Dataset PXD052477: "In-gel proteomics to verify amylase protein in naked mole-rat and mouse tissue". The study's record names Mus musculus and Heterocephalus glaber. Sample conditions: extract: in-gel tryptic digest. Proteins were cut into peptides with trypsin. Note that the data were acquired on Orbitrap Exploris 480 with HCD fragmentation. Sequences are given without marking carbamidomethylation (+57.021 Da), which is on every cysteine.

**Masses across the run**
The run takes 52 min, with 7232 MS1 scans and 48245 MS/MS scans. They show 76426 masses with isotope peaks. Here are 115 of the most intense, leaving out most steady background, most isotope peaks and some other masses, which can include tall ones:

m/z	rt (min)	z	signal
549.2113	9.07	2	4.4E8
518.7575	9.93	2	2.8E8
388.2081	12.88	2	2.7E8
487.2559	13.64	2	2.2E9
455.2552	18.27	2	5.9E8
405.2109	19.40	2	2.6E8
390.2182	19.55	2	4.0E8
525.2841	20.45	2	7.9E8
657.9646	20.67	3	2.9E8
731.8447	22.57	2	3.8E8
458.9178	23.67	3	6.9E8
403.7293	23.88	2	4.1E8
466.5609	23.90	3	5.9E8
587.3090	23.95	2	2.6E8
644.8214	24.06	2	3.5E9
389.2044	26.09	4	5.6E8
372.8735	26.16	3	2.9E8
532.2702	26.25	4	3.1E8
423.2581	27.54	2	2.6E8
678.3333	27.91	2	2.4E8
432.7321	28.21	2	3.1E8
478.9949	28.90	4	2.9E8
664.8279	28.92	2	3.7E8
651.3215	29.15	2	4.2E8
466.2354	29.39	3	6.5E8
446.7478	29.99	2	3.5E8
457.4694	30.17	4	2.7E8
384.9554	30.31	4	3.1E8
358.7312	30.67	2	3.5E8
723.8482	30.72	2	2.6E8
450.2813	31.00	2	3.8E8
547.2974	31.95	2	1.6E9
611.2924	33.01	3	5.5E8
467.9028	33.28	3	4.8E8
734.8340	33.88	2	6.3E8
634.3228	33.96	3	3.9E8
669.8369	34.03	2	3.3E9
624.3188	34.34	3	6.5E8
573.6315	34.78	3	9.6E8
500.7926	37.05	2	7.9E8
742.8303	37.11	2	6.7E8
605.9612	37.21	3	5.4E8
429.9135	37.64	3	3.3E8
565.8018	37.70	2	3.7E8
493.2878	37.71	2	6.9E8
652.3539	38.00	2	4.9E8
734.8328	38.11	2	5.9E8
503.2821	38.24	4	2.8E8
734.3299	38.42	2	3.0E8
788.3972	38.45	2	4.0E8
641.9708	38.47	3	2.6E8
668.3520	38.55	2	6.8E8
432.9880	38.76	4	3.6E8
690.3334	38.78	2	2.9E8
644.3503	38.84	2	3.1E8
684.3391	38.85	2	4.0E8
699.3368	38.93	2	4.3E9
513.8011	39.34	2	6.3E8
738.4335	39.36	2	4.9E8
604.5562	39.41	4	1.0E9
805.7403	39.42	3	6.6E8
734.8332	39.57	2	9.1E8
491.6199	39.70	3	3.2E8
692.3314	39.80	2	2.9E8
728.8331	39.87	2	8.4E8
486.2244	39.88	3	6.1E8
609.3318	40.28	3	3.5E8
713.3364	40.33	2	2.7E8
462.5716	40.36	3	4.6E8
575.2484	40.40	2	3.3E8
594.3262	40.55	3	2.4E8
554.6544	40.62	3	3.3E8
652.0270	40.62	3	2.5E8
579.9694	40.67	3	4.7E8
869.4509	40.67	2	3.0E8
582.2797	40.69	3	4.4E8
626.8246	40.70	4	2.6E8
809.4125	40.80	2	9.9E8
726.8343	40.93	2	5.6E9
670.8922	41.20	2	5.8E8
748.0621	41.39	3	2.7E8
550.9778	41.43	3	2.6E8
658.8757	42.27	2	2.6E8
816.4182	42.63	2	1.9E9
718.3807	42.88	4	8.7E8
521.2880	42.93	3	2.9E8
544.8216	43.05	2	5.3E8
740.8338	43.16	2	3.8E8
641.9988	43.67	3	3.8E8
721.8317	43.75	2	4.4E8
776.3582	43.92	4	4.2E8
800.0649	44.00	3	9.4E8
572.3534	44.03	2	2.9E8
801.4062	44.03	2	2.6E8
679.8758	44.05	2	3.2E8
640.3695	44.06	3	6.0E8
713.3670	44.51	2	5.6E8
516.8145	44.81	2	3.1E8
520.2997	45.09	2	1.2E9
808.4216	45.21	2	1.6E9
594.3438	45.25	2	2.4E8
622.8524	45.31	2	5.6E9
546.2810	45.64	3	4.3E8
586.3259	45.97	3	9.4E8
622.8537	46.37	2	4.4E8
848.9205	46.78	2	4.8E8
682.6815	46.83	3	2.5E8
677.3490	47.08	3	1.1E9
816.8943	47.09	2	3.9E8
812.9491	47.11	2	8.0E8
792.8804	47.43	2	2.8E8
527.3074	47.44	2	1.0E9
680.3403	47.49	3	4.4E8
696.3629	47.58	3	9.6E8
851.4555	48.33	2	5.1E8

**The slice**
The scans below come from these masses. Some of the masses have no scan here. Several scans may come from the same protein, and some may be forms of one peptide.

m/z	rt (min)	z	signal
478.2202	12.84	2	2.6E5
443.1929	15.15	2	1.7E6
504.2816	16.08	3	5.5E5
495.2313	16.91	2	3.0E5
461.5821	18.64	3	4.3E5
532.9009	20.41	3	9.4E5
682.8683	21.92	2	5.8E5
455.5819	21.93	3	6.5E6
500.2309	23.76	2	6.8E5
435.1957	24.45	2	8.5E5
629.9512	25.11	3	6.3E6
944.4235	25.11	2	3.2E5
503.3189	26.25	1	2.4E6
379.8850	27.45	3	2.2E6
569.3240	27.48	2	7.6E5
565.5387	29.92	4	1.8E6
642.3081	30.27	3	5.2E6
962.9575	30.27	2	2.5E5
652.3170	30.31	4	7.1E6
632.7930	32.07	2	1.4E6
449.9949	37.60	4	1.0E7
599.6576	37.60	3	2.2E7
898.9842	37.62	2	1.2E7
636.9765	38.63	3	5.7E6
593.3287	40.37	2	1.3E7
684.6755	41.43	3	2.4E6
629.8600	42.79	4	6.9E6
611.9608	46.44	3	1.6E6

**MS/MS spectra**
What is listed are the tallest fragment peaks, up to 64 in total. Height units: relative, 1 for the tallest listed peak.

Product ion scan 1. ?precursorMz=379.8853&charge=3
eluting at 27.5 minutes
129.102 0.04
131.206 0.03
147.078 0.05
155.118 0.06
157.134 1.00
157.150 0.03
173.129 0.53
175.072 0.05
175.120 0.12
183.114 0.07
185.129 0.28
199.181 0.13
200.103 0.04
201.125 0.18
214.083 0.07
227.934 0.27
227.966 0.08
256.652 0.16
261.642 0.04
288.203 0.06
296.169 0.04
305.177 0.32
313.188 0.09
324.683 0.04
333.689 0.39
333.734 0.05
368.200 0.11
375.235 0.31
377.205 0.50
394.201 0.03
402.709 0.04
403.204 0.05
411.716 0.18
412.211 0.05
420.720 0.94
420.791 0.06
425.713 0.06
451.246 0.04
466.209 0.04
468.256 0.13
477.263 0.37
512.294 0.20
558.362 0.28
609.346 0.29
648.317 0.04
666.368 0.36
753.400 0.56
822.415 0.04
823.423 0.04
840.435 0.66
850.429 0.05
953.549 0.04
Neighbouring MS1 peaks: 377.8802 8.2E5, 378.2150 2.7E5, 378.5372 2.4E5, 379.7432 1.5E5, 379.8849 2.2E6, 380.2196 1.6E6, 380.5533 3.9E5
Ion assignments:
* 175.120 = y1
* 288.203 = y2
* 375.235 = y3
* 512.294 = y4
* 256.652 = y4++
* 609.346 = y5
* 305.177 = y5++
* 666.368 = y6
* 333.689 = y6++
* 753.400 = y7
* 377.205 = y7++
* 840.435 = y8
* 420.720 = y8++
* 477.263 = y9++
* 185.129 = b2
* 296.169 = y5-H2O++
* 324.683 = y6-H2O++
* 368.200 = y7-H2O++
* 822.415 = y8-H2O
* 411.716 = y8-H2O++
* 412.211 = y8-NH3++
* 468.256 = y9-H2O++
* 157.134 = a2
* 147.078 = internal SS-CO
* 173.129 = internal LS-CO
* 175.072 = internal SS
* 183.114 = internal LS-H2O
* 201.125 = internal LS
* 823.423 = y8-H2O 13C
Peptide matches:
1. ALLSSGPHSLR (confidence 99%)
Protein: Sorting nexin-30 (Snx30, A0AAX6TD69, Heterocephalus glaber)

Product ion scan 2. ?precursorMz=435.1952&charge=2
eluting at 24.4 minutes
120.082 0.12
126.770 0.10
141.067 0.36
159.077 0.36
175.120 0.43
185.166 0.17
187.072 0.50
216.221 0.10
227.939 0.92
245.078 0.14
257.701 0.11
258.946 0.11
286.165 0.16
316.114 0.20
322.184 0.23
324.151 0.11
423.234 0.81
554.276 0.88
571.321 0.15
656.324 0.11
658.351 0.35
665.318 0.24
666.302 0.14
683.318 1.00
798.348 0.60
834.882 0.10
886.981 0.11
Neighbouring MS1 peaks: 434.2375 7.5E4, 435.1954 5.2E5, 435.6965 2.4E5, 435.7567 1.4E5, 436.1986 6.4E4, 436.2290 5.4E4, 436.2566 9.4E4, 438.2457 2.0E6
Ion assignments:
* 175.120 = y1
* 322.184 = y2
* 423.234 = y3
* 554.276 = y4
* 683.318 = y5
* 798.348 = y6
* 187.072 = b2
* 316.114 = b3
* 159.077 = a2
* 245.078 = internal DE
* 120.082 = imm(F)
Peptide matches:
1. ADEMTFR (confidence 99%)
Protein: Ermin (Ermn, G5BQP2, Heterocephalus glaber)

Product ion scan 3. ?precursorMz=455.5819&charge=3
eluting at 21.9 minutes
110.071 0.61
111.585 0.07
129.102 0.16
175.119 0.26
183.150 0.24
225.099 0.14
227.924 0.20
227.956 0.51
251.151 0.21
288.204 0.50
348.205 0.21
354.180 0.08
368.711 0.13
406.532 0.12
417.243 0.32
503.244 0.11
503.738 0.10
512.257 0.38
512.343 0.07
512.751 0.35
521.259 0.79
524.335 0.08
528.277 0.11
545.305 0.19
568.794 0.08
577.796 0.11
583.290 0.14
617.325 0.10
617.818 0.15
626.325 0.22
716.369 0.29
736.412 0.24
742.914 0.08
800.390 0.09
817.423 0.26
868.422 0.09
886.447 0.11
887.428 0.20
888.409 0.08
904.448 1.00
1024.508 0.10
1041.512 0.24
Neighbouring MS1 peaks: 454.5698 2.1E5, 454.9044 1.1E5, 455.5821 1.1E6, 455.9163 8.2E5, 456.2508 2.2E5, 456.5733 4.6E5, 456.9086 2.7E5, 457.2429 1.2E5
Ion assignments:
* 175.119 = y1
* 288.204 = y2
* 417.243 = y3
* 545.305 = y4
* 716.369 = y6
* 817.423 = y7
* 904.448 = y8
* 1041.512 = y9
* 521.259 = y9++
* 577.796 = y10++
* 626.325 = y11++
* 528.277 = y4-NH3
* 800.390 = y7-NH3
* 886.447 = y8-H2O
* 887.428 = y8-NH3
* 512.257 = y9-H2O++
* 512.751 = y9-NH3++
* 568.794 = y10-H2O++
* 617.325 = y11-H2O++
* 617.818 = y11-NH3++
* 183.150 = a2
* 225.099 = internal HS
* 251.151 = internal LH
* 348.205 = internal PLH
* 110.071 = imm(H)
Peptide matches:
1. IPLHSTGNQEIR (confidence 99%)
Protein: Ermin (Ermn, G5BQP2, Heterocephalus glaber)

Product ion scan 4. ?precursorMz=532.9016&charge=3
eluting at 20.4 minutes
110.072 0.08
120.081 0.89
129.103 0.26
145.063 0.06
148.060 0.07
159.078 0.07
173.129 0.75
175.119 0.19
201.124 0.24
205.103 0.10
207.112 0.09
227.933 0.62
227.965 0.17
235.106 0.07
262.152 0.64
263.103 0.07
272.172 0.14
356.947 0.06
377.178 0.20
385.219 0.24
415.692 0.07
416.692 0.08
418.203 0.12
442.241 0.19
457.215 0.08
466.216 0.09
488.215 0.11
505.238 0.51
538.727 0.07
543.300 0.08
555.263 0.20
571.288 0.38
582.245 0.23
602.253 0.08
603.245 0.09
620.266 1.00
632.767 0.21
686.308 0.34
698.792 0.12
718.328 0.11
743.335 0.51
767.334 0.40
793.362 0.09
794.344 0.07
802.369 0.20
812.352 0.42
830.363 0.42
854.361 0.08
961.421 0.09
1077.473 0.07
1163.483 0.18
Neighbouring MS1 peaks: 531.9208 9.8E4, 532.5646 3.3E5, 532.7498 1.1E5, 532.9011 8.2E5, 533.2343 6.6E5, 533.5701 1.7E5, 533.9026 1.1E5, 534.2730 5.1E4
Ion assignments:
* 175.119 = y1
* 262.152 = y2
* 377.178 = y3
* 505.238 = y4
* 620.266 = y5
* 767.334 = y6
* 854.361 = y7
* 385.219 = b3
* 442.241 = b4
* 571.288 = b5
* 686.308 = b6
* 743.335 = b7
* 830.363 = b8
* 415.692 = b8++
* 488.215 = y4-NH3
* 602.253 = y5-H2O
* 603.245 = y5-NH3
* 812.352 = b8-H2O
* 802.369 = a8
* 145.063 = internal GS
* 207.112 = internal SF-CO
* 235.106 = internal SF
* 263.103 = internal FD
* 120.081 = imm(F)
Peptide matches:
1. RLDGEDGSFDQDSR (confidence 99%)
Protein: Actin-binding LIM protein 2 (GW7_14567, G5B303, Heterocephalus glaber)

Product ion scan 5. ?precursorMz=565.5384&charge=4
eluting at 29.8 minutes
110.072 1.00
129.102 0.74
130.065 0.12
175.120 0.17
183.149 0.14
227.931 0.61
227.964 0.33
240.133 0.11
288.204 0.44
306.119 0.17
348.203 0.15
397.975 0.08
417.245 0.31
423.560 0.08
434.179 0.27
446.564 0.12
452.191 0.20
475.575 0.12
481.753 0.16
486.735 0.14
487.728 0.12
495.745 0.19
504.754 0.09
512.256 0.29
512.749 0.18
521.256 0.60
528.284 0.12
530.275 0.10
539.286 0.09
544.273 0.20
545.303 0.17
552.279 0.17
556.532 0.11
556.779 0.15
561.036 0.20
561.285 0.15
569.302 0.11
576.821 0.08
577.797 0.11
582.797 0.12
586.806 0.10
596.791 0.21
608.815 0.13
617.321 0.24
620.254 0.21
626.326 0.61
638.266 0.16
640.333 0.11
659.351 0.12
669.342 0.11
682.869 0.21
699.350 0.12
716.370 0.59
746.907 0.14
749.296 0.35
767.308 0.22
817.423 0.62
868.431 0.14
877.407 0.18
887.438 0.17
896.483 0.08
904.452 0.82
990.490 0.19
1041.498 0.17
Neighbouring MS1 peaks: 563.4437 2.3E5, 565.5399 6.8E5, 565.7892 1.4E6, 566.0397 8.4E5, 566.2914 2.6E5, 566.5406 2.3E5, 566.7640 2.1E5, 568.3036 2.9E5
Compared with scan 3, the neutral mass is about 894.40 Da heavier. Recurring here: scan 3's y4, y6, y7, y8, y9, y9++, y10++ and y11++.
Ion assignments:
* 175.120 = y1
* 288.204 = y2
* 417.245 = y3
* 545.303 = y4
* 659.351 = y5
* 716.370 = y6
* 817.423 = y7
* 904.452 = y8
* 1041.498 = y9
* 521.256 = y9++
* 577.797 = y10++
* 626.326 = y11++
* 682.869 = y12++
* 746.907 = y13++
* 452.191 = b4
* 638.266 = b5
* 767.308 = b6
* 504.754 = b8++
* 528.284 = y4-NH3
* 699.350 = y6-NH3
* 887.438 = y8-NH3
* 512.256 = y9-H2O++
* 512.749 = y9-NH3++
* 617.321 = y11-H2O++
* 306.119 = b3-H2O
* 434.179 = b4-H2O
* 620.254 = b5-H2O
* 749.296 = b6-H2O
* 877.407 = b7-H2O
* 990.490 = b8-H2O
* 495.745 = b8-H2O++
* 544.273 = b9-H2O++
* 669.342 = b11-H2O++
* 561.036 = precursor-H2O++++
* 561.285 = precursor-NH3++++
* 348.203 = internal PLH
* 110.072 = imm(H)
Peptide matches:
1. EGHQWEKIPLHSTGNQEIR (confidence 99%)
Protein: Ermin (Ermn, G5BQP2, Heterocephalus glaber)

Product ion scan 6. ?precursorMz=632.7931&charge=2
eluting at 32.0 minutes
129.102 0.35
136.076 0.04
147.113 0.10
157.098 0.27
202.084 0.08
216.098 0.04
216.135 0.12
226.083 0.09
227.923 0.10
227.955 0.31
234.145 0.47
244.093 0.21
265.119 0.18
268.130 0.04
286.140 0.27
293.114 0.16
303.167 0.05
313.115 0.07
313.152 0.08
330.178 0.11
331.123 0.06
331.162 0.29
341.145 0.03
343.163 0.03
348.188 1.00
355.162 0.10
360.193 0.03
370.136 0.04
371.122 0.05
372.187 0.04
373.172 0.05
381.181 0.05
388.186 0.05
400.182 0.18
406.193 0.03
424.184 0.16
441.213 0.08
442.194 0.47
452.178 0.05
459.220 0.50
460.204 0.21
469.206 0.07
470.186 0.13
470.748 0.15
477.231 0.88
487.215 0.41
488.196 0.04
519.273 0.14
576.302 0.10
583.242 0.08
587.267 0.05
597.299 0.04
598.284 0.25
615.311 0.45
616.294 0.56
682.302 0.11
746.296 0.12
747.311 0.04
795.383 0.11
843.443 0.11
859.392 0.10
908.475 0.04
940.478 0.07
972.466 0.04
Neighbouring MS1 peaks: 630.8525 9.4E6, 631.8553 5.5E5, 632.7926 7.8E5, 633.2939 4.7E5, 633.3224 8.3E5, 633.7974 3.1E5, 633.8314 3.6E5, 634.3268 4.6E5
Ion assignments:
* 147.113 = y1
* 381.181 = y3
* 583.242 = y5
* 746.296 = y6
* 859.392 = y7
* 972.466 = y8
* 293.114 = b2
* 406.193 = b3
* 519.273 = b4
* 129.102 = y1-H2O
* 682.302 = y6-CH4SO
* 908.475 = y8-CH4SO
* 388.186 = b3-H2O
* 265.119 = a2
* 136.076 = imm(Y)
Peptide matches:
1. EYILYSDSM(ox)K (confidence 90%)
Protein: Sorting nexin-30 (Snx30, A0AAX6TD69, Heterocephalus glaber)

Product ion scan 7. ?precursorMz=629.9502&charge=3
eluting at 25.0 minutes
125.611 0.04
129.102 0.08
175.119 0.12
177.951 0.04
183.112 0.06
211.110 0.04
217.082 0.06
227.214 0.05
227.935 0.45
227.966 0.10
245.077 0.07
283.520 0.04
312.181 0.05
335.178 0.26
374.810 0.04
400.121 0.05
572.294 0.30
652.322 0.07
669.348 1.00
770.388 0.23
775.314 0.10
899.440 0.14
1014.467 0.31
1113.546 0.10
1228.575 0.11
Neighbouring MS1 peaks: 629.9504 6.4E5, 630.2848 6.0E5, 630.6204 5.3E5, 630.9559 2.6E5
Ion assignments:
* 175.119 = y1
* 312.181 = y2
* 572.294 = y4
* 669.348 = y5
* 335.178 = y5++
* 770.388 = y6
* 899.440 = y7
* 1014.467 = y8
* 1113.546 = y9
* 1228.575 = y10
* 775.314 = b7
* 652.322 = y5-NH3
* 211.110 = b2-NH3
* 217.082 = internal DT
* 245.077 = internal DE
Peptide matches:
1. INDDTTDVDETPPYHR (confidence 99%)
Protein: Ermin (Ermn, G5BQP2, Heterocephalus glaber)

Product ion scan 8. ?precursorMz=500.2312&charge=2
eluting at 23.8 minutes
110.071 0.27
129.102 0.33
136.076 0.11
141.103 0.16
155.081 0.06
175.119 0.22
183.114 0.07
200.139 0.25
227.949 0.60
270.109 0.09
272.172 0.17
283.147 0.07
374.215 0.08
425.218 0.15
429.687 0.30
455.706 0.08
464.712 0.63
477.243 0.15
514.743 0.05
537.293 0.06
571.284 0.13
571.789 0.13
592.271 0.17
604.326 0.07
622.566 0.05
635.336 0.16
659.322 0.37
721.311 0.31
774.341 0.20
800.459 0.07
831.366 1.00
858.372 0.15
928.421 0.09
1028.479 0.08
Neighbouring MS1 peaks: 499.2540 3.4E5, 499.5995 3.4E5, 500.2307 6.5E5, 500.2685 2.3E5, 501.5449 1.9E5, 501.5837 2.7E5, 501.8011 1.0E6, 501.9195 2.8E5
Ion assignments:
* 175.119 = y1
* 425.218 = y3
* 659.322 = y5
* 774.341 = y6
* 831.366 = y7
* 928.421 = y8
* 464.712 = y8++
* 455.706 = y8-H2O++
* 141.103 = a2
* 155.081 = internal PG
* 270.109 = internal PGD
* 136.076 = imm(Y)
Peptide matches:
1. APGDSFYSR (confidence 99%)
Protein: Actin-binding LIM protein 2 (GW7_14567, G5B303, Heterocephalus glaber)

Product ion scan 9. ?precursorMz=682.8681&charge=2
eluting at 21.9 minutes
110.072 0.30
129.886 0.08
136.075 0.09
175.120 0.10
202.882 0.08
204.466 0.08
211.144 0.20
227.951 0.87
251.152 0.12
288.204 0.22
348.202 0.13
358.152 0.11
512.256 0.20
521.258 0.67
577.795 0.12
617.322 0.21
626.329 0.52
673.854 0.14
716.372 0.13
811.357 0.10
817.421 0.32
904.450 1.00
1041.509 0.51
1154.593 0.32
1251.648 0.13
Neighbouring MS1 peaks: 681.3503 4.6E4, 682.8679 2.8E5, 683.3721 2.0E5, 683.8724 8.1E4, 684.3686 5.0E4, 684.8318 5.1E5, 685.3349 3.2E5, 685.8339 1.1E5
The same neutral mass as scan 3, in a different charge state and at about the same time. The peaks in common include scan 3's y2, y6, y7, y8, y9, y9++, y10++ and y11++.
Ion assignments:
* 175.120 = y1
* 288.204 = y2
* 716.372 = y6
* 817.421 = y7
* 904.450 = y8
* 1041.509 = y9
* 521.258 = y9++
* 1154.593 = y10
* 577.795 = y10++
* 1251.648 = y11
* 626.329 = y11++
* 211.144 = b2
* 512.256 = y9-H2O++
* 617.322 = y11-H2O++
* 251.152 = internal LH
* 348.202 = internal PLH
* 110.072 = imm(H)
Peptide matches:
1. IPLHSTGNQEIR (confidence 99%)
Protein: Ermin (Ermn, G5BQP2, Heterocephalus glaber)

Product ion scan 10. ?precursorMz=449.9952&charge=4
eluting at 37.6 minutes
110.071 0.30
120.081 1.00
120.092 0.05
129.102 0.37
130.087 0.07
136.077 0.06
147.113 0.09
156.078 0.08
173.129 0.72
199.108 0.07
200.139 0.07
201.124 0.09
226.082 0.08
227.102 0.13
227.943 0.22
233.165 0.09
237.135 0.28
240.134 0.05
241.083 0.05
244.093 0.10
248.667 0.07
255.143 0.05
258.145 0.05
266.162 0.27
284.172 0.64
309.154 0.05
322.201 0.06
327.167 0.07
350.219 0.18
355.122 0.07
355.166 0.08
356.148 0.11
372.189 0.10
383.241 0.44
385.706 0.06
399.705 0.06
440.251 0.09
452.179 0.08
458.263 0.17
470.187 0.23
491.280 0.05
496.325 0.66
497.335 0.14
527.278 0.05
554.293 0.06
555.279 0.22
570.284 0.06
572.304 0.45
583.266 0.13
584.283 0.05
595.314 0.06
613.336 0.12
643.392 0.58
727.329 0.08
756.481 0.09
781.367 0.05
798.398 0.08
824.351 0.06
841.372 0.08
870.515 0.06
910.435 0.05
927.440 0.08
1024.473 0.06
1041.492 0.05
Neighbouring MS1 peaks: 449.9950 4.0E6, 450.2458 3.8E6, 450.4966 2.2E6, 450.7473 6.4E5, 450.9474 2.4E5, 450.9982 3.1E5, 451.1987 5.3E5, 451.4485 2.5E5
Ion assignments:
* 147.113 = y1
* 284.172 = y2
* 383.241 = y3
* 496.325 = y4
* 248.667 = y4++
* 643.392 = y5
* 322.201 = y5++
* 756.481 = y6
* 870.515 = y7
* 613.336 = y10++
* 201.124 = b2
* 458.263 = b4
* 572.304 = b5
* 798.398 = b7
* 399.705 = b7++
* 927.440 = b8
* 1041.492 = b9
* 129.102 = y1-H2O
* 130.087 = y1-NH3
* 266.162 = y2-H2O
* 491.280 = y8-H2O++
* 440.251 = b4-H2O
* 554.293 = b5-H2O
* 555.279 = b5-NH3
* 781.367 = b7-NH3
* 1024.473 = b9-NH3
* 173.129 = a2
* 199.108 = internal PE-CO
* 226.082 = internal EN-H2O
* 227.102 = internal PE
* 237.135 = internal VH
* 240.134 = internal KE-H2O
* 244.093 = internal EN
* 258.145 = internal KE
* 350.219 = internal IVH
* 356.148 = internal PEE
* 372.189 = internal KEN
* 470.187 = internal ENPE
* 110.071 = imm(H)
* 120.081 = imm(F)
Peptide matches:
1. SLKENPEENLFIVHK (confidence 99%)
Protein: Ermin (Ermn, G5BQP2, Heterocephalus glaber)

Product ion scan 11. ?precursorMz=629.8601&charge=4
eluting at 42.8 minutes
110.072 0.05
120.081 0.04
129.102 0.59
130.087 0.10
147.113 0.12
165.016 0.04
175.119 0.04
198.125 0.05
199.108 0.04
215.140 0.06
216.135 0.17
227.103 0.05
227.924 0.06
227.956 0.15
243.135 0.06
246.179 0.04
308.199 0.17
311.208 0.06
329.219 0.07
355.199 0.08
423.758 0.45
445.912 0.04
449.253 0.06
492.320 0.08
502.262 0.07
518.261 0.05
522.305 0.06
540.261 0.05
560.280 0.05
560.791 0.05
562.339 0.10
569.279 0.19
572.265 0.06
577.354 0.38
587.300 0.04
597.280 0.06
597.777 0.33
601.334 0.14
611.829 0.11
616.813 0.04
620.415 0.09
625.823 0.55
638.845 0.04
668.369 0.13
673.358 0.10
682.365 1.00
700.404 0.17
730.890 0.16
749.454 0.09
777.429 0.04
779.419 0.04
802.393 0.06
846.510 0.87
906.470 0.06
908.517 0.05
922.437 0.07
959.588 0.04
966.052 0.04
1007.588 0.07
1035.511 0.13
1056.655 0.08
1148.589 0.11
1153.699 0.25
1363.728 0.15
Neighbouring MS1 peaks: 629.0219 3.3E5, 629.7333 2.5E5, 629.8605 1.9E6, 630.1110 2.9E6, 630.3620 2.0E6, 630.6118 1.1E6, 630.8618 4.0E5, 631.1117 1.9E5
Ion assignments:
* 147.113 = y1
* 246.179 = y2
* 492.320 = y4
* 620.415 = y5
* 749.454 = y6
* 846.510 = y7
* 423.758 = y7++
* 959.588 = y8
* 1056.655 = y9
* 1153.699 = y10
* 577.354 = y10++
* 216.135 = b2
* 329.219 = b3
* 587.300 = b5
* 802.393 = b7
* 569.279 = b10++
* 625.823 = b11++
* 1363.728 = b12
* 682.365 = b12++
* 730.890 = b13++
* 779.419 = b14++
* 129.102 = y1-H2O
* 130.087 = y1-NH3
* 198.125 = b2-H2O
* 199.108 = b2-NH3
* 311.208 = b3-H2O
* 560.280 = b10-H2O++
* 616.813 = b11-H2O++
* 673.358 = b12-H2O++
* 215.140 = internal LE-CO
* 227.103 = internal PE
* 243.135 = internal LE
* 308.199 = internal IPP
* 355.199 = internal PEK
* 449.253 = internal PTHL
* 562.339 = internal PTHLI
* 601.334 = internal PEKFV
* 700.404 = internal PEKFVV
* 110.072 = imm(H)
* 120.081 = imm(F)
Peptide matches:
1. SKLEESQPTHLIPPLPEKFVVK (confidence 99%)
Protein: Sorting nexin-30 (Snx30, A0AAX6TD69, Heterocephalus glaber)

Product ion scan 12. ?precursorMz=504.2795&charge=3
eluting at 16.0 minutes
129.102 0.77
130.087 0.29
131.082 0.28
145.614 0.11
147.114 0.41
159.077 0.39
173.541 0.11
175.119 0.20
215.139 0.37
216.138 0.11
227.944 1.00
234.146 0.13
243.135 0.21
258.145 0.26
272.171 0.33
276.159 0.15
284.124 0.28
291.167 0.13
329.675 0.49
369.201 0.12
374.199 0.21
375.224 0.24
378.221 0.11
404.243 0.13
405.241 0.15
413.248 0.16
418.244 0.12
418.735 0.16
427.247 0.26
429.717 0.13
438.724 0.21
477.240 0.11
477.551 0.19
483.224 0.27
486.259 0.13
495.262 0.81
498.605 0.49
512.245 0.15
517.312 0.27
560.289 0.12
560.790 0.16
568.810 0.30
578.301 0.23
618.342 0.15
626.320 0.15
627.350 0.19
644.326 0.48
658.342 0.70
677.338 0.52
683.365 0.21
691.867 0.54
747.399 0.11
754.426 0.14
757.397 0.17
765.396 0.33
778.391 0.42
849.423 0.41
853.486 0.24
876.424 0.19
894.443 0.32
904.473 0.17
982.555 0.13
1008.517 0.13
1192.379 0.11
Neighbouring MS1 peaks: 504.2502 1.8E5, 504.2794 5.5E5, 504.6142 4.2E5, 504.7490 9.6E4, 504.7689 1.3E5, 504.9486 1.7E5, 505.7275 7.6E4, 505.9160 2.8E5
Ion assignments:
* 147.114 = y1
* 276.159 = y2
* 375.224 = y3
* 658.342 = y6
* 329.675 = y6++
* 757.397 = y7
* 982.555 = y9
* 627.350 = y11++
* 691.867 = y12++
* 258.145 = b2
* 626.320 = b5
* 754.426 = b6
* 853.486 = b7
* 427.247 = b7++
* 568.810 = b10++
* 618.342 = b11++
* 129.102 = y1-H2O
* 130.087 = y1-NH3
* 683.365 = y12-NH3++
* 512.245 = b4-NH3
* 369.201 = b6-NH3++
* 418.244 = b7-H2O++
* 418.735 = b7-NH3++
* 560.289 = b10-NH3++
* 498.605 = precursor-NH3+++
* 284.124 = internal PAD
* 560.790 = b10-NH3++ 13C
Peptide matches:
1. KEDRPKVPADVEK (confidence 99%)
Protein: Sorting nexin-30 (Snx30, A0AAX6TD69, Heterocephalus glaber)
Probable second peptide in the scan: SAATCLQTR [z=2] - b2 159.077, y1 175.119, y4 517.312, y5 677.338, y6 778.391, y7 849.423

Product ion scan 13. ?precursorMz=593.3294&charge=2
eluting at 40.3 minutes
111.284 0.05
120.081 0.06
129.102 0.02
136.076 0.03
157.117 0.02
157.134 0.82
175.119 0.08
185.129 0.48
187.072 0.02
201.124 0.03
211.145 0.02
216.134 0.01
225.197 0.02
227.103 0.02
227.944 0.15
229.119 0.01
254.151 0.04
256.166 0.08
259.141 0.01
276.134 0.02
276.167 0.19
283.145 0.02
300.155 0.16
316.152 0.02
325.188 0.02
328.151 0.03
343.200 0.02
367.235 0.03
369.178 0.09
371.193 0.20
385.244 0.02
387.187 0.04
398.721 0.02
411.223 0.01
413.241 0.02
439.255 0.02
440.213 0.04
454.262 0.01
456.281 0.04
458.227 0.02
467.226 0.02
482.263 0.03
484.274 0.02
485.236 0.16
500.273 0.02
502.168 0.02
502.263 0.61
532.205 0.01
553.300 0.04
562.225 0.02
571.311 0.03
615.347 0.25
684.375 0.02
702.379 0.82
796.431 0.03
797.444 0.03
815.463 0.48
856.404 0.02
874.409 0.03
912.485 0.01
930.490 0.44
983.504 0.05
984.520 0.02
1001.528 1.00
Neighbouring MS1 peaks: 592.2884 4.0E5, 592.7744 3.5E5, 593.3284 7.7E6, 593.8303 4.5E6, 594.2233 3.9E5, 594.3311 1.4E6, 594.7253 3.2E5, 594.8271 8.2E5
Ion assignments:
* 175.119 = y1
* 276.167 = y2
* 502.263 = y4
* 615.347 = y5
* 702.379 = y6
* 815.463 = y7
* 930.490 = y8
* 1001.528 = y9
* 185.129 = b2
* 256.166 = b3
* 371.193 = b4
* 484.274 = b5
* 571.311 = b6
* 259.141 = y2-NH3
* 485.236 = y4-NH3
* 912.485 = y8-H2O
* 553.300 = b6-H2O
* 157.134 = a2
* 343.200 = a4
* 456.281 = a5
* 187.072 = internal AD
* 201.124 = internal LS
* 211.145 = internal LP
* 227.103 = internal PE
* 229.119 = internal DL
* 300.155 = internal IAD
* 316.152 = internal DLS
* 328.151 = internal PET
* 387.187 = internal ADLS
* 413.241 = internal IADL
Peptide matches:
1. AIADLSLPETR (confidence 99%)
Protein: Ermin (Ermn, G5BQP2, Heterocephalus glaber)

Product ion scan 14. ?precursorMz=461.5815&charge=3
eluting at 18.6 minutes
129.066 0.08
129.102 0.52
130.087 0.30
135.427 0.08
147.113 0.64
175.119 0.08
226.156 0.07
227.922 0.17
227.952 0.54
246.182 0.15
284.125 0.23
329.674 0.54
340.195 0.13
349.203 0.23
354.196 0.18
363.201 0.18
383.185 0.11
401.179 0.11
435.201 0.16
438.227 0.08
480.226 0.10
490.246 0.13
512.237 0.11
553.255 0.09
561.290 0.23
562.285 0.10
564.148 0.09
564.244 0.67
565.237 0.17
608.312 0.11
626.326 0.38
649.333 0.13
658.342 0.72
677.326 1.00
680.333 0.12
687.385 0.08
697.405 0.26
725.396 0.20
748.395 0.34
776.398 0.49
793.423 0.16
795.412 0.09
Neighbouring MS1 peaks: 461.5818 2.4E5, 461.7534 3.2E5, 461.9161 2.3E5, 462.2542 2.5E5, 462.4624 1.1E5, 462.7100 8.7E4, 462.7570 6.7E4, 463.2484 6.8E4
Against scan 12, the neutral mass is about 128.09 Da lighter. The peaks in common include that scan's y1, y6 and y6++. Shifted by that mass, divided by the ion's charge: that scan's b6 to 626.326 (b5 here), b7 to 725.396 (b6 here), b7++ to 363.201 (b6++ here).
Ion assignments:
* 147.113 = y1
* 490.246 = y4
* 561.290 = y5
* 658.342 = y6
* 329.674 = y6++
* 401.179 = b3
* 626.326 = b5
* 725.396 = b6
* 363.201 = b6++
* 129.102 = y1-H2O
* 130.087 = y1-NH3
* 480.226 = b4-H2O
* 608.312 = b5-H2O
* 354.196 = b6-H2O++
* 697.405 = a6
* 284.125 = internal PAD
* 512.237 = internal PADVE
Peptide matches:
1. EDRPKVPADVEK (confidence 99%)
Protein: Sorting nexin-30 (Snx30, A0AAX6TD69, Heterocephalus glaber)

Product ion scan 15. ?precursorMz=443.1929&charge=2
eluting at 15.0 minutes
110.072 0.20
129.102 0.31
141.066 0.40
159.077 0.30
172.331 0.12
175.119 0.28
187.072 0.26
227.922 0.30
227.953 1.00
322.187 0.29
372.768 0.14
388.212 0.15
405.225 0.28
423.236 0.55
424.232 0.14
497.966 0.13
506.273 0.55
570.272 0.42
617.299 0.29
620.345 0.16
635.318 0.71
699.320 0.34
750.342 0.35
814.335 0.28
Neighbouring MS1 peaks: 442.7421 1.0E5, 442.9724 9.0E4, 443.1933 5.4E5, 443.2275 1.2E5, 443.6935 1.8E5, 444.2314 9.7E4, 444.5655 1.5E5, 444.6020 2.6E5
Compared with scan 2, the neutral mass is about 16.00 Da heavier. The peaks in common include that scan's b2, y1, y2 and y3. Shifted by that mass: that scan's y4 to 570.272, y5 to 699.320, y6 to 814.335.
Ion assignments:
* 175.119 = y1
* 322.187 = y2
* 423.236 = y3
* 570.272 = y4
* 699.320 = y5
* 814.335 = y6
* 187.072 = b2
* 405.225 = y3-H2O
* 506.273 = y4-CH4SO
* 635.318 = y5-CH4SO
* 750.342 = y6-CH4SO
* 159.077 = a2
Peptide matches:
1. ADEM(ox)TFR (confidence 99%)
Protein: Ermin (Ermn, G5BQP2, Heterocephalus glaber)

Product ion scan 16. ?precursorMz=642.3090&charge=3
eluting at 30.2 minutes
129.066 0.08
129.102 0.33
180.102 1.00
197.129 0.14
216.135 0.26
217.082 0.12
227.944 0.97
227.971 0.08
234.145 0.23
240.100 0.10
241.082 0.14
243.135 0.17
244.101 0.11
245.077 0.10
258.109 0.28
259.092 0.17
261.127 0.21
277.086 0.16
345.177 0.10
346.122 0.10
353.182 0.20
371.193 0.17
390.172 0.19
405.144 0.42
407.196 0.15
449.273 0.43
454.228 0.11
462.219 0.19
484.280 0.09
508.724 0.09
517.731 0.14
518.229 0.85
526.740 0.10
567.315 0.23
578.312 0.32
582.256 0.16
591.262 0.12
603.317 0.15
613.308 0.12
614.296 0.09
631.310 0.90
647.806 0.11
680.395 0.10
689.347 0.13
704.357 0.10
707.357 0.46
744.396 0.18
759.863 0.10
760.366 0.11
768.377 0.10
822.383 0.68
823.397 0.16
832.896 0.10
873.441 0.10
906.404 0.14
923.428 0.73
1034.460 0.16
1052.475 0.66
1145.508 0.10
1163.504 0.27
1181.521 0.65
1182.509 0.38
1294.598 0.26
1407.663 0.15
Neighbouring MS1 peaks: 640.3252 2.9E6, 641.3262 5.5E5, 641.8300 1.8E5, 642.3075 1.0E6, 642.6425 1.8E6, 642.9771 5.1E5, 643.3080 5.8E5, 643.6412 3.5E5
Ion assignments:
* 234.145 = y2
* 449.273 = y4
* 578.312 = y5
* 707.357 = y6
* 822.383 = y7
* 923.428 = y8
* 462.219 = y8++
* 1052.475 = y9
* 526.740 = y9++
* 1181.521 = y10
* 591.262 = y10++
* 1294.598 = y11
* 647.806 = y11++
* 1407.663 = y12
* 704.357 = y12++
* 768.377 = y13++
* 832.896 = y14++
* 906.404 = y15++
* 261.127 = b2
* 390.172 = b3
* 518.229 = b4
* 631.310 = b5
* 744.396 = b6
* 873.441 = b7
* 129.102 = y1-H2O
* 216.135 = y2-H2O
* 689.347 = y6-H2O
* 345.177 = y6-H2O++
* 1034.460 = y9-H2O
* 517.731 = y9-H2O++
* 1163.504 = y10-H2O
* 582.256 = y10-H2O++
* 759.863 = y13-NH3++
* 197.129 = b2-CH4SO
* 454.228 = b4-CH4SO
* 567.315 = b5-CH4SO
* 613.308 = b5-H2O
* 680.395 = b6-CH4SO
* 603.317 = a5
* 217.082 = internal TD
* 240.100 = internal EQ-H2O
* 241.082 = internal EE-H2O
* 243.135 = internal LE
* 245.077 = internal DE
* 258.109 = internal EQ
* 259.092 = internal EE
* 277.086 = internal M(ox)E
* 346.122 = internal ETD
* 353.182 = internal EQL-H2O
* 371.193 = internal EQL
* 405.144 = internal M(ox)EQ
* 484.280 = internal EQLL
* 760.366 = y13-NH3++ 13C
Peptide matches:
1. IM(ox)EQLLEETDEESKSK (confidence 99%)
Protein: Ermin (Ermn, G5BQP2, Heterocephalus glaber)

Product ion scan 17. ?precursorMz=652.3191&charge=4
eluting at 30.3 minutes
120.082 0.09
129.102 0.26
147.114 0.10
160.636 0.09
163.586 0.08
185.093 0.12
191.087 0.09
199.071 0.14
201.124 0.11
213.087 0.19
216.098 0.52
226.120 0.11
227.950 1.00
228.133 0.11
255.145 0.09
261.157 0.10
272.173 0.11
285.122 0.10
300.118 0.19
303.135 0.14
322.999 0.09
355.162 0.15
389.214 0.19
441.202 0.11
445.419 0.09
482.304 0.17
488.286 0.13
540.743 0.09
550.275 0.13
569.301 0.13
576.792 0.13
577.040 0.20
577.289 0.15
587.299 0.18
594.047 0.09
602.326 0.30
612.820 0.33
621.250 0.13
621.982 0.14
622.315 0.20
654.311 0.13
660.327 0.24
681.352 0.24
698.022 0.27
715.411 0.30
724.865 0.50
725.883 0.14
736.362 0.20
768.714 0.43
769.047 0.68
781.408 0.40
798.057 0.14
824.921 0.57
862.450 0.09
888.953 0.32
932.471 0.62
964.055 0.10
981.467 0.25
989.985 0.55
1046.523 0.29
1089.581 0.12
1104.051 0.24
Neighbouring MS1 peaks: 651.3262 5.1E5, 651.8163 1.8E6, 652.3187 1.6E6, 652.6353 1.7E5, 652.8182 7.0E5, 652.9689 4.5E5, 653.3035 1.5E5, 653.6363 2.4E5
Ion assignments:
* 272.173 = y2
* 482.304 = y4
* 569.301 = y10++
* 612.820 = y11++
* 681.352 = y12++
* 724.865 = y13++
* 781.408 = y14++
* 824.921 = y15++
* 888.953 = y16++
* 932.471 = y17++
* 621.982 = y17+++
* 989.985 = y18++
* 660.327 = y18+++
* 1046.523 = y19++
* 698.022 = y19+++
* 1104.051 = y20++
* 736.362 = y20+++
* 768.714 = y21+++
* 216.098 = b2
* 303.135 = b3
* 255.145 = y2-NH3
* 981.467 = y18-NH3++
* 199.071 = b2-NH3
* 285.122 = b3-H2O
* 185.093 = internal SP
* 201.124 = internal SL
* 213.087 = internal PD
* 300.118 = internal SPD
* 441.202 = internal PDLD
* 622.315 = y17+++ 13C
* 769.047 = y21+++ 13C
Peptide matches:
1. TNSPDLDSQSLSHSSGPEREPLPR (confidence 99%)
Protein: Actin-binding LIM protein 2 (GW7_14567, G5B303, Heterocephalus glaber)
Probable second peptide in the scan: M(ox)SMKEVDEQM(ox)LNVQNK [z=3] - y1 147.114, y2 261.157, y3 389.214, y4 488.286, y5 602.326, y6 715.411, y7 862.450

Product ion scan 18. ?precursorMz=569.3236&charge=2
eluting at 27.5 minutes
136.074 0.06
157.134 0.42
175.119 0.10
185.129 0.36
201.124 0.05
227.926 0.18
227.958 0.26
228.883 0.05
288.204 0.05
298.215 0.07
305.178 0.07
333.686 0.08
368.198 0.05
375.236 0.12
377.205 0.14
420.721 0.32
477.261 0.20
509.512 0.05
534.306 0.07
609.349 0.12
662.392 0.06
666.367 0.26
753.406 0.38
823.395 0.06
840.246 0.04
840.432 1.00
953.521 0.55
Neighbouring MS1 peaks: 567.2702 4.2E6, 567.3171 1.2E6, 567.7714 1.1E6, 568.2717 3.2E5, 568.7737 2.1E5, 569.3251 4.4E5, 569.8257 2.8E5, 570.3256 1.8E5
The same neutral mass as scan 1, at another charge and at about the same time. Shared peaks include scan 1's y5++, y6, y6++, y7, y7++, y8, y8++ and y9++.
Ion assignments:
* 175.119 = y1
* 288.204 = y2
* 375.236 = y3
* 609.349 = y5
* 305.178 = y5++
* 666.367 = y6
* 333.686 = y6++
* 753.406 = y7
* 377.205 = y7++
* 840.432 = y8
* 420.721 = y8++
* 953.521 = y9
* 477.261 = y9++
* 185.129 = b2
* 298.215 = b3
* 368.198 = y7-H2O++
* 157.134 = a2
* 201.124 = internal LS
Peptide matches:
1. ALLSSGPHSLR (confidence 99%)
Protein: Sorting nexin-30 (Snx30, A0AAX6TD69, Heterocephalus glaber)

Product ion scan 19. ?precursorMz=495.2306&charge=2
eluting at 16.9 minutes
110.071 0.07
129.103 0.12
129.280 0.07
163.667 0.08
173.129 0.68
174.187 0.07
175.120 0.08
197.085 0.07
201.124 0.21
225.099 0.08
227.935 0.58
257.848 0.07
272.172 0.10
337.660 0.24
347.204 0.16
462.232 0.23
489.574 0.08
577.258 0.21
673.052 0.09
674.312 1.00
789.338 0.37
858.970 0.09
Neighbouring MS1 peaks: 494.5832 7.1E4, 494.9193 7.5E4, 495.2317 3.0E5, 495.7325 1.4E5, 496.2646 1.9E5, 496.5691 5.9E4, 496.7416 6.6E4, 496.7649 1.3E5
Ion assignments:
* 175.120 = y1
* 347.204 = y3
* 462.232 = y4
* 577.258 = y5
* 674.312 = y6
* 337.660 = y6++
* 789.338 = y7
* 201.124 = b2
* 173.129 = a2
Peptide matches:
1. SLDPDDTAR (confidence 99%)
Protein: SH3 and multiple ankyrin repeat domains protein 2 isoform X1 (Shank2, A0AAX6TEH3, Heterocephalus glaber)

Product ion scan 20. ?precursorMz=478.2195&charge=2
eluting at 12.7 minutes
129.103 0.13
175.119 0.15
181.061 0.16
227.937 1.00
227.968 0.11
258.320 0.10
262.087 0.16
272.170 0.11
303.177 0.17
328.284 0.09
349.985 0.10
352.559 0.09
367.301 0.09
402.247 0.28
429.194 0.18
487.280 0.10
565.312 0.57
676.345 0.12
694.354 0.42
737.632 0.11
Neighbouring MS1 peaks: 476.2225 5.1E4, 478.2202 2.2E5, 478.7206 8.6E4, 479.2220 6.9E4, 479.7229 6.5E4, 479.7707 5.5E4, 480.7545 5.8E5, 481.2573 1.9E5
Ion assignments:
* 175.119 = y1
* 303.177 = y2
* 402.247 = y3
* 565.312 = y4
* 694.354 = y5
* 262.087 = b2
* 676.345 = y5-H2O
Peptide matches:
1. NM(ox)EYVQR (confidence 99%)
Protein: Sprouty-related, EVH1 domain-containing protein 1 (Spred1, G5C7C9, Heterocephalus glaber)

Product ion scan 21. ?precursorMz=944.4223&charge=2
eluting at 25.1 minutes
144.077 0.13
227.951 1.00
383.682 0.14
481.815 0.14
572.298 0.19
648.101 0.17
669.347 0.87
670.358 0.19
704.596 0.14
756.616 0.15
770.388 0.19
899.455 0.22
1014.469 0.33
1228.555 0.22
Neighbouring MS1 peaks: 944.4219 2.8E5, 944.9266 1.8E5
The same neutral mass as scan 7, at another charge and at about the same time. Shared peaks include scan 7's y4, y5, y6, y8 and y10.
Ion assignments:
* 572.298 = y4
* 669.347 = y5
* 770.388 = y6
* 1014.469 = y8
* 1228.555 = y10
Peptide matches:
1. INDDTTDVDETPPYHR (confidence 90%)
Protein: Ermin (Ermn, G5BQP2, Heterocephalus glaber)

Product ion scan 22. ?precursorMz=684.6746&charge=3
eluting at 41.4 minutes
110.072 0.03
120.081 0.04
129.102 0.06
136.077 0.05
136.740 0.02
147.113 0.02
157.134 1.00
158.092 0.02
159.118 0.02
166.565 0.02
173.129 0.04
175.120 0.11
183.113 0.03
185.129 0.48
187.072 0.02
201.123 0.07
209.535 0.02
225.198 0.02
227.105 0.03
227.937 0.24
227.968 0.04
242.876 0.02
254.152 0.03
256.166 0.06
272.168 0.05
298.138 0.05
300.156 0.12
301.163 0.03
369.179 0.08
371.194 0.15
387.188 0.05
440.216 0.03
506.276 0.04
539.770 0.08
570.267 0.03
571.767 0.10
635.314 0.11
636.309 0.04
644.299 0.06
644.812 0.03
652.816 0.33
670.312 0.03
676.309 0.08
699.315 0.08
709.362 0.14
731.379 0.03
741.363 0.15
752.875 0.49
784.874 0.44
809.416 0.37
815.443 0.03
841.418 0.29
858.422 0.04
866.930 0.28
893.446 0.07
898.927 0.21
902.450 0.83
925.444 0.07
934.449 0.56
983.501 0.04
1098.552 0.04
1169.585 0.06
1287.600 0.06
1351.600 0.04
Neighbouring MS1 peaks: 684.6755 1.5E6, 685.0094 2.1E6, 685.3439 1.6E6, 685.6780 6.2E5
Against scan 15, this peptide measures about 1166.63 Da heavier. The peaks in common include scan 15's y1, y4 and y5.
Ion assignments:
* 175.120 = y1
* 570.267 = y4
* 699.315 = y5
* 571.767 = y9++
* 741.363 = y12++
* 784.874 = y13++
* 841.418 = y14++
* 898.927 = y15++
* 934.449 = y16++
* 185.129 = b2
* 256.166 = b3
* 371.194 = b4
* 158.092 = y1-NH3
* 506.276 = y4-CH4SO
* 635.314 = y5-CH4SO
* 539.770 = y9-CH4SO++
* 1351.600 = y11-NH3
* 676.309 = y11-NH3++
* 709.362 = y12-CH4SO++
* 752.875 = y13-CH4SO++
* 809.416 = y14-CH4SO++
* 866.930 = y15-CH4SO++
* 902.450 = y16-CH4SO++
* 925.444 = y16-H2O++
* 157.134 = a2
* 173.129 = internal LS-CO
* 183.113 = internal LS-H2O
* 187.072 = internal AD
* 201.123 = internal LS
* 227.105 = internal PE
* 300.156 = internal IAD
* 387.188 = internal ADLS
* 120.081 = imm(F)
Peptide matches:
1. AIADLSLPETRADEM(ox)TFR (confidence 99%)
Protein: Ermin (Ermn, G5BQP2, Heterocephalus glaber)

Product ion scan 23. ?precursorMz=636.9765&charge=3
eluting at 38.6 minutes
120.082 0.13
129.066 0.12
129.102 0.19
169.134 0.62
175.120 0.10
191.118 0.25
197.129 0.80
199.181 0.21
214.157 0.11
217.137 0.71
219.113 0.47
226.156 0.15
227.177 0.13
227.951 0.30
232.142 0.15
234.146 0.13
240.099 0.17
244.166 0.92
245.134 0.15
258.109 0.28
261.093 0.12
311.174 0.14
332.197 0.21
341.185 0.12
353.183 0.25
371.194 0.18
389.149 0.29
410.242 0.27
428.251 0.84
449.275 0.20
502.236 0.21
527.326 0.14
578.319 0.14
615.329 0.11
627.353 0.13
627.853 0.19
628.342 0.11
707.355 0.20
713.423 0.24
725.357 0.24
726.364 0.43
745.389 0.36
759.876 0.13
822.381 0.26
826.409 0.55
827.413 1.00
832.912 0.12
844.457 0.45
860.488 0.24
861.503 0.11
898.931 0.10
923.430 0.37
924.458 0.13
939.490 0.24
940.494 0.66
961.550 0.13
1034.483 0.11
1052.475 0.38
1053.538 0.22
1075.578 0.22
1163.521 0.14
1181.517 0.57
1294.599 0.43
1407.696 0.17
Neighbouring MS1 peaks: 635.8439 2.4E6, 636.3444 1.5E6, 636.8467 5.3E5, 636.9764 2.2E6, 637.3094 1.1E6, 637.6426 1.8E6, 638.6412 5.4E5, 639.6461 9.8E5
Against scan 16, this peptide measures about 16.00 Da lighter. Shared peaks include scan 16's y5, y6, y7, y8, y9, y10, y11 and y14++. Moved by the same mass: scan 16's b2 to 245.134, b4 to 502.236.
Ion assignments:
* 234.146 = y2
* 449.275 = y4
* 578.319 = y5
* 707.355 = y6
* 822.381 = y7
* 923.430 = y8
* 1052.475 = y9
* 1181.517 = y10
* 1294.599 = y11
* 1407.696 = y12
* 832.912 = y14++
* 245.134 = b2
* 502.236 = b4
* 615.329 = b5
* 129.102 = y1-H2O
* 1034.483 = y9-H2O
* 1163.521 = y10-H2O
* 759.876 = y13-NH3++
* 217.137 = a2
* 353.183 = internal EQL-H2O
* 371.194 = internal EQL
* 389.149 = internal MEQ
Peptide matches:
1. IMEQLLEETDEESKSK (confidence 99%)
Protein: Ermin (Ermn, G5BQP2, Heterocephalus glaber)

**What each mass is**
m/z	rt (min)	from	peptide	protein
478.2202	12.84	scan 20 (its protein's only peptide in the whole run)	NM(ox)EYVQR	Spred1 (rests on one peptide)
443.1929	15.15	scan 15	ADEM(ox)TFR	Ermn
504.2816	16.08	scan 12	KEDRPKVPADVEK	Snx30
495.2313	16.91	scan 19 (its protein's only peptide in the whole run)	SLDPDDTAR	Shank2 (rests on one peptide)
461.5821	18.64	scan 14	EDRPKVPADVEK	Snx30
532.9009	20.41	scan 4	RLDGEDGSFDQDSR	Actin-binding LIM protein 2 (G5B303)
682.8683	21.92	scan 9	IPLHSTGNQEIR	Ermn
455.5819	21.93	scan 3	IPLHSTGNQEIR	Ermn
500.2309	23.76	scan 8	APGDSFYSR	Actin-binding LIM protein 2 (G5B303)
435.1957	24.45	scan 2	ADEMTFR	Ermn
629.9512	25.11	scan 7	INDDTTDVDETPPYHR	Ermn
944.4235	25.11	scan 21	INDDTTDVDETPPYHR	Ermn
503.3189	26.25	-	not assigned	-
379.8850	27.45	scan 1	ALLSSGPHSLR	Snx30
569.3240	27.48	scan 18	ALLSSGPHSLR	Snx30
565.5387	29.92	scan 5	EGHQWEKIPLHSTGNQEIR	Ermn
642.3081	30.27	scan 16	IM(ox)EQLLEETDEESKSK	Ermn
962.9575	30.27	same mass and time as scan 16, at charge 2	IM(ox)EQLLEETDEESKSK	Ermn
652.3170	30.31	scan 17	TNSPDLDSQSLSHSSGPEREPLPR	Actin-binding LIM protein 2 (G5B303)
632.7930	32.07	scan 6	EYILYSDSM(ox)K	Snx30
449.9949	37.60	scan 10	SLKENPEENLFIVHK	Ermn
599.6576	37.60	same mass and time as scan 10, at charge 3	SLKENPEENLFIVHK	Ermn
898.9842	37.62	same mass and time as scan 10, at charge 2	SLKENPEENLFIVHK	Ermn
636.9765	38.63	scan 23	IMEQLLEETDEESKSK	Ermn
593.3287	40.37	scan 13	AIADLSLPETR	Ermn
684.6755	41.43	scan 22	AIADLSLPETRADEM(ox)TFR	Ermn
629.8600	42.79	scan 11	SKLEESQPTHLIPPLPEKFVVK	Snx30
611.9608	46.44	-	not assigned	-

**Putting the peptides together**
- Scans 1, 6, 11, 12, 14 and 18: 5 peptides of Sorting nexin-30 (Snx30, A0AAX6TD69, Heterocephalus glaber). These scans cover residues 8-18, 141-162, 329-338 and 362-374 of its 447 residues.
- Scans 2, 3, 5, 7, 9, 10, 13, 15, 16, 21, 22 and 23: 8 peptides of Ermin (Ermn, G5BQP2, Heterocephalus glaber). These scans cover residues 29-44, 78-129 and 135-150 of its 280 residues.
- Scans 4, 8 and 17: 3 peptides of Actin-binding LIM protein 2 (GW7_14567, G5B303, Heterocephalus glaber). These scans cover residues 736-749 and 765-797 of its 881 residues.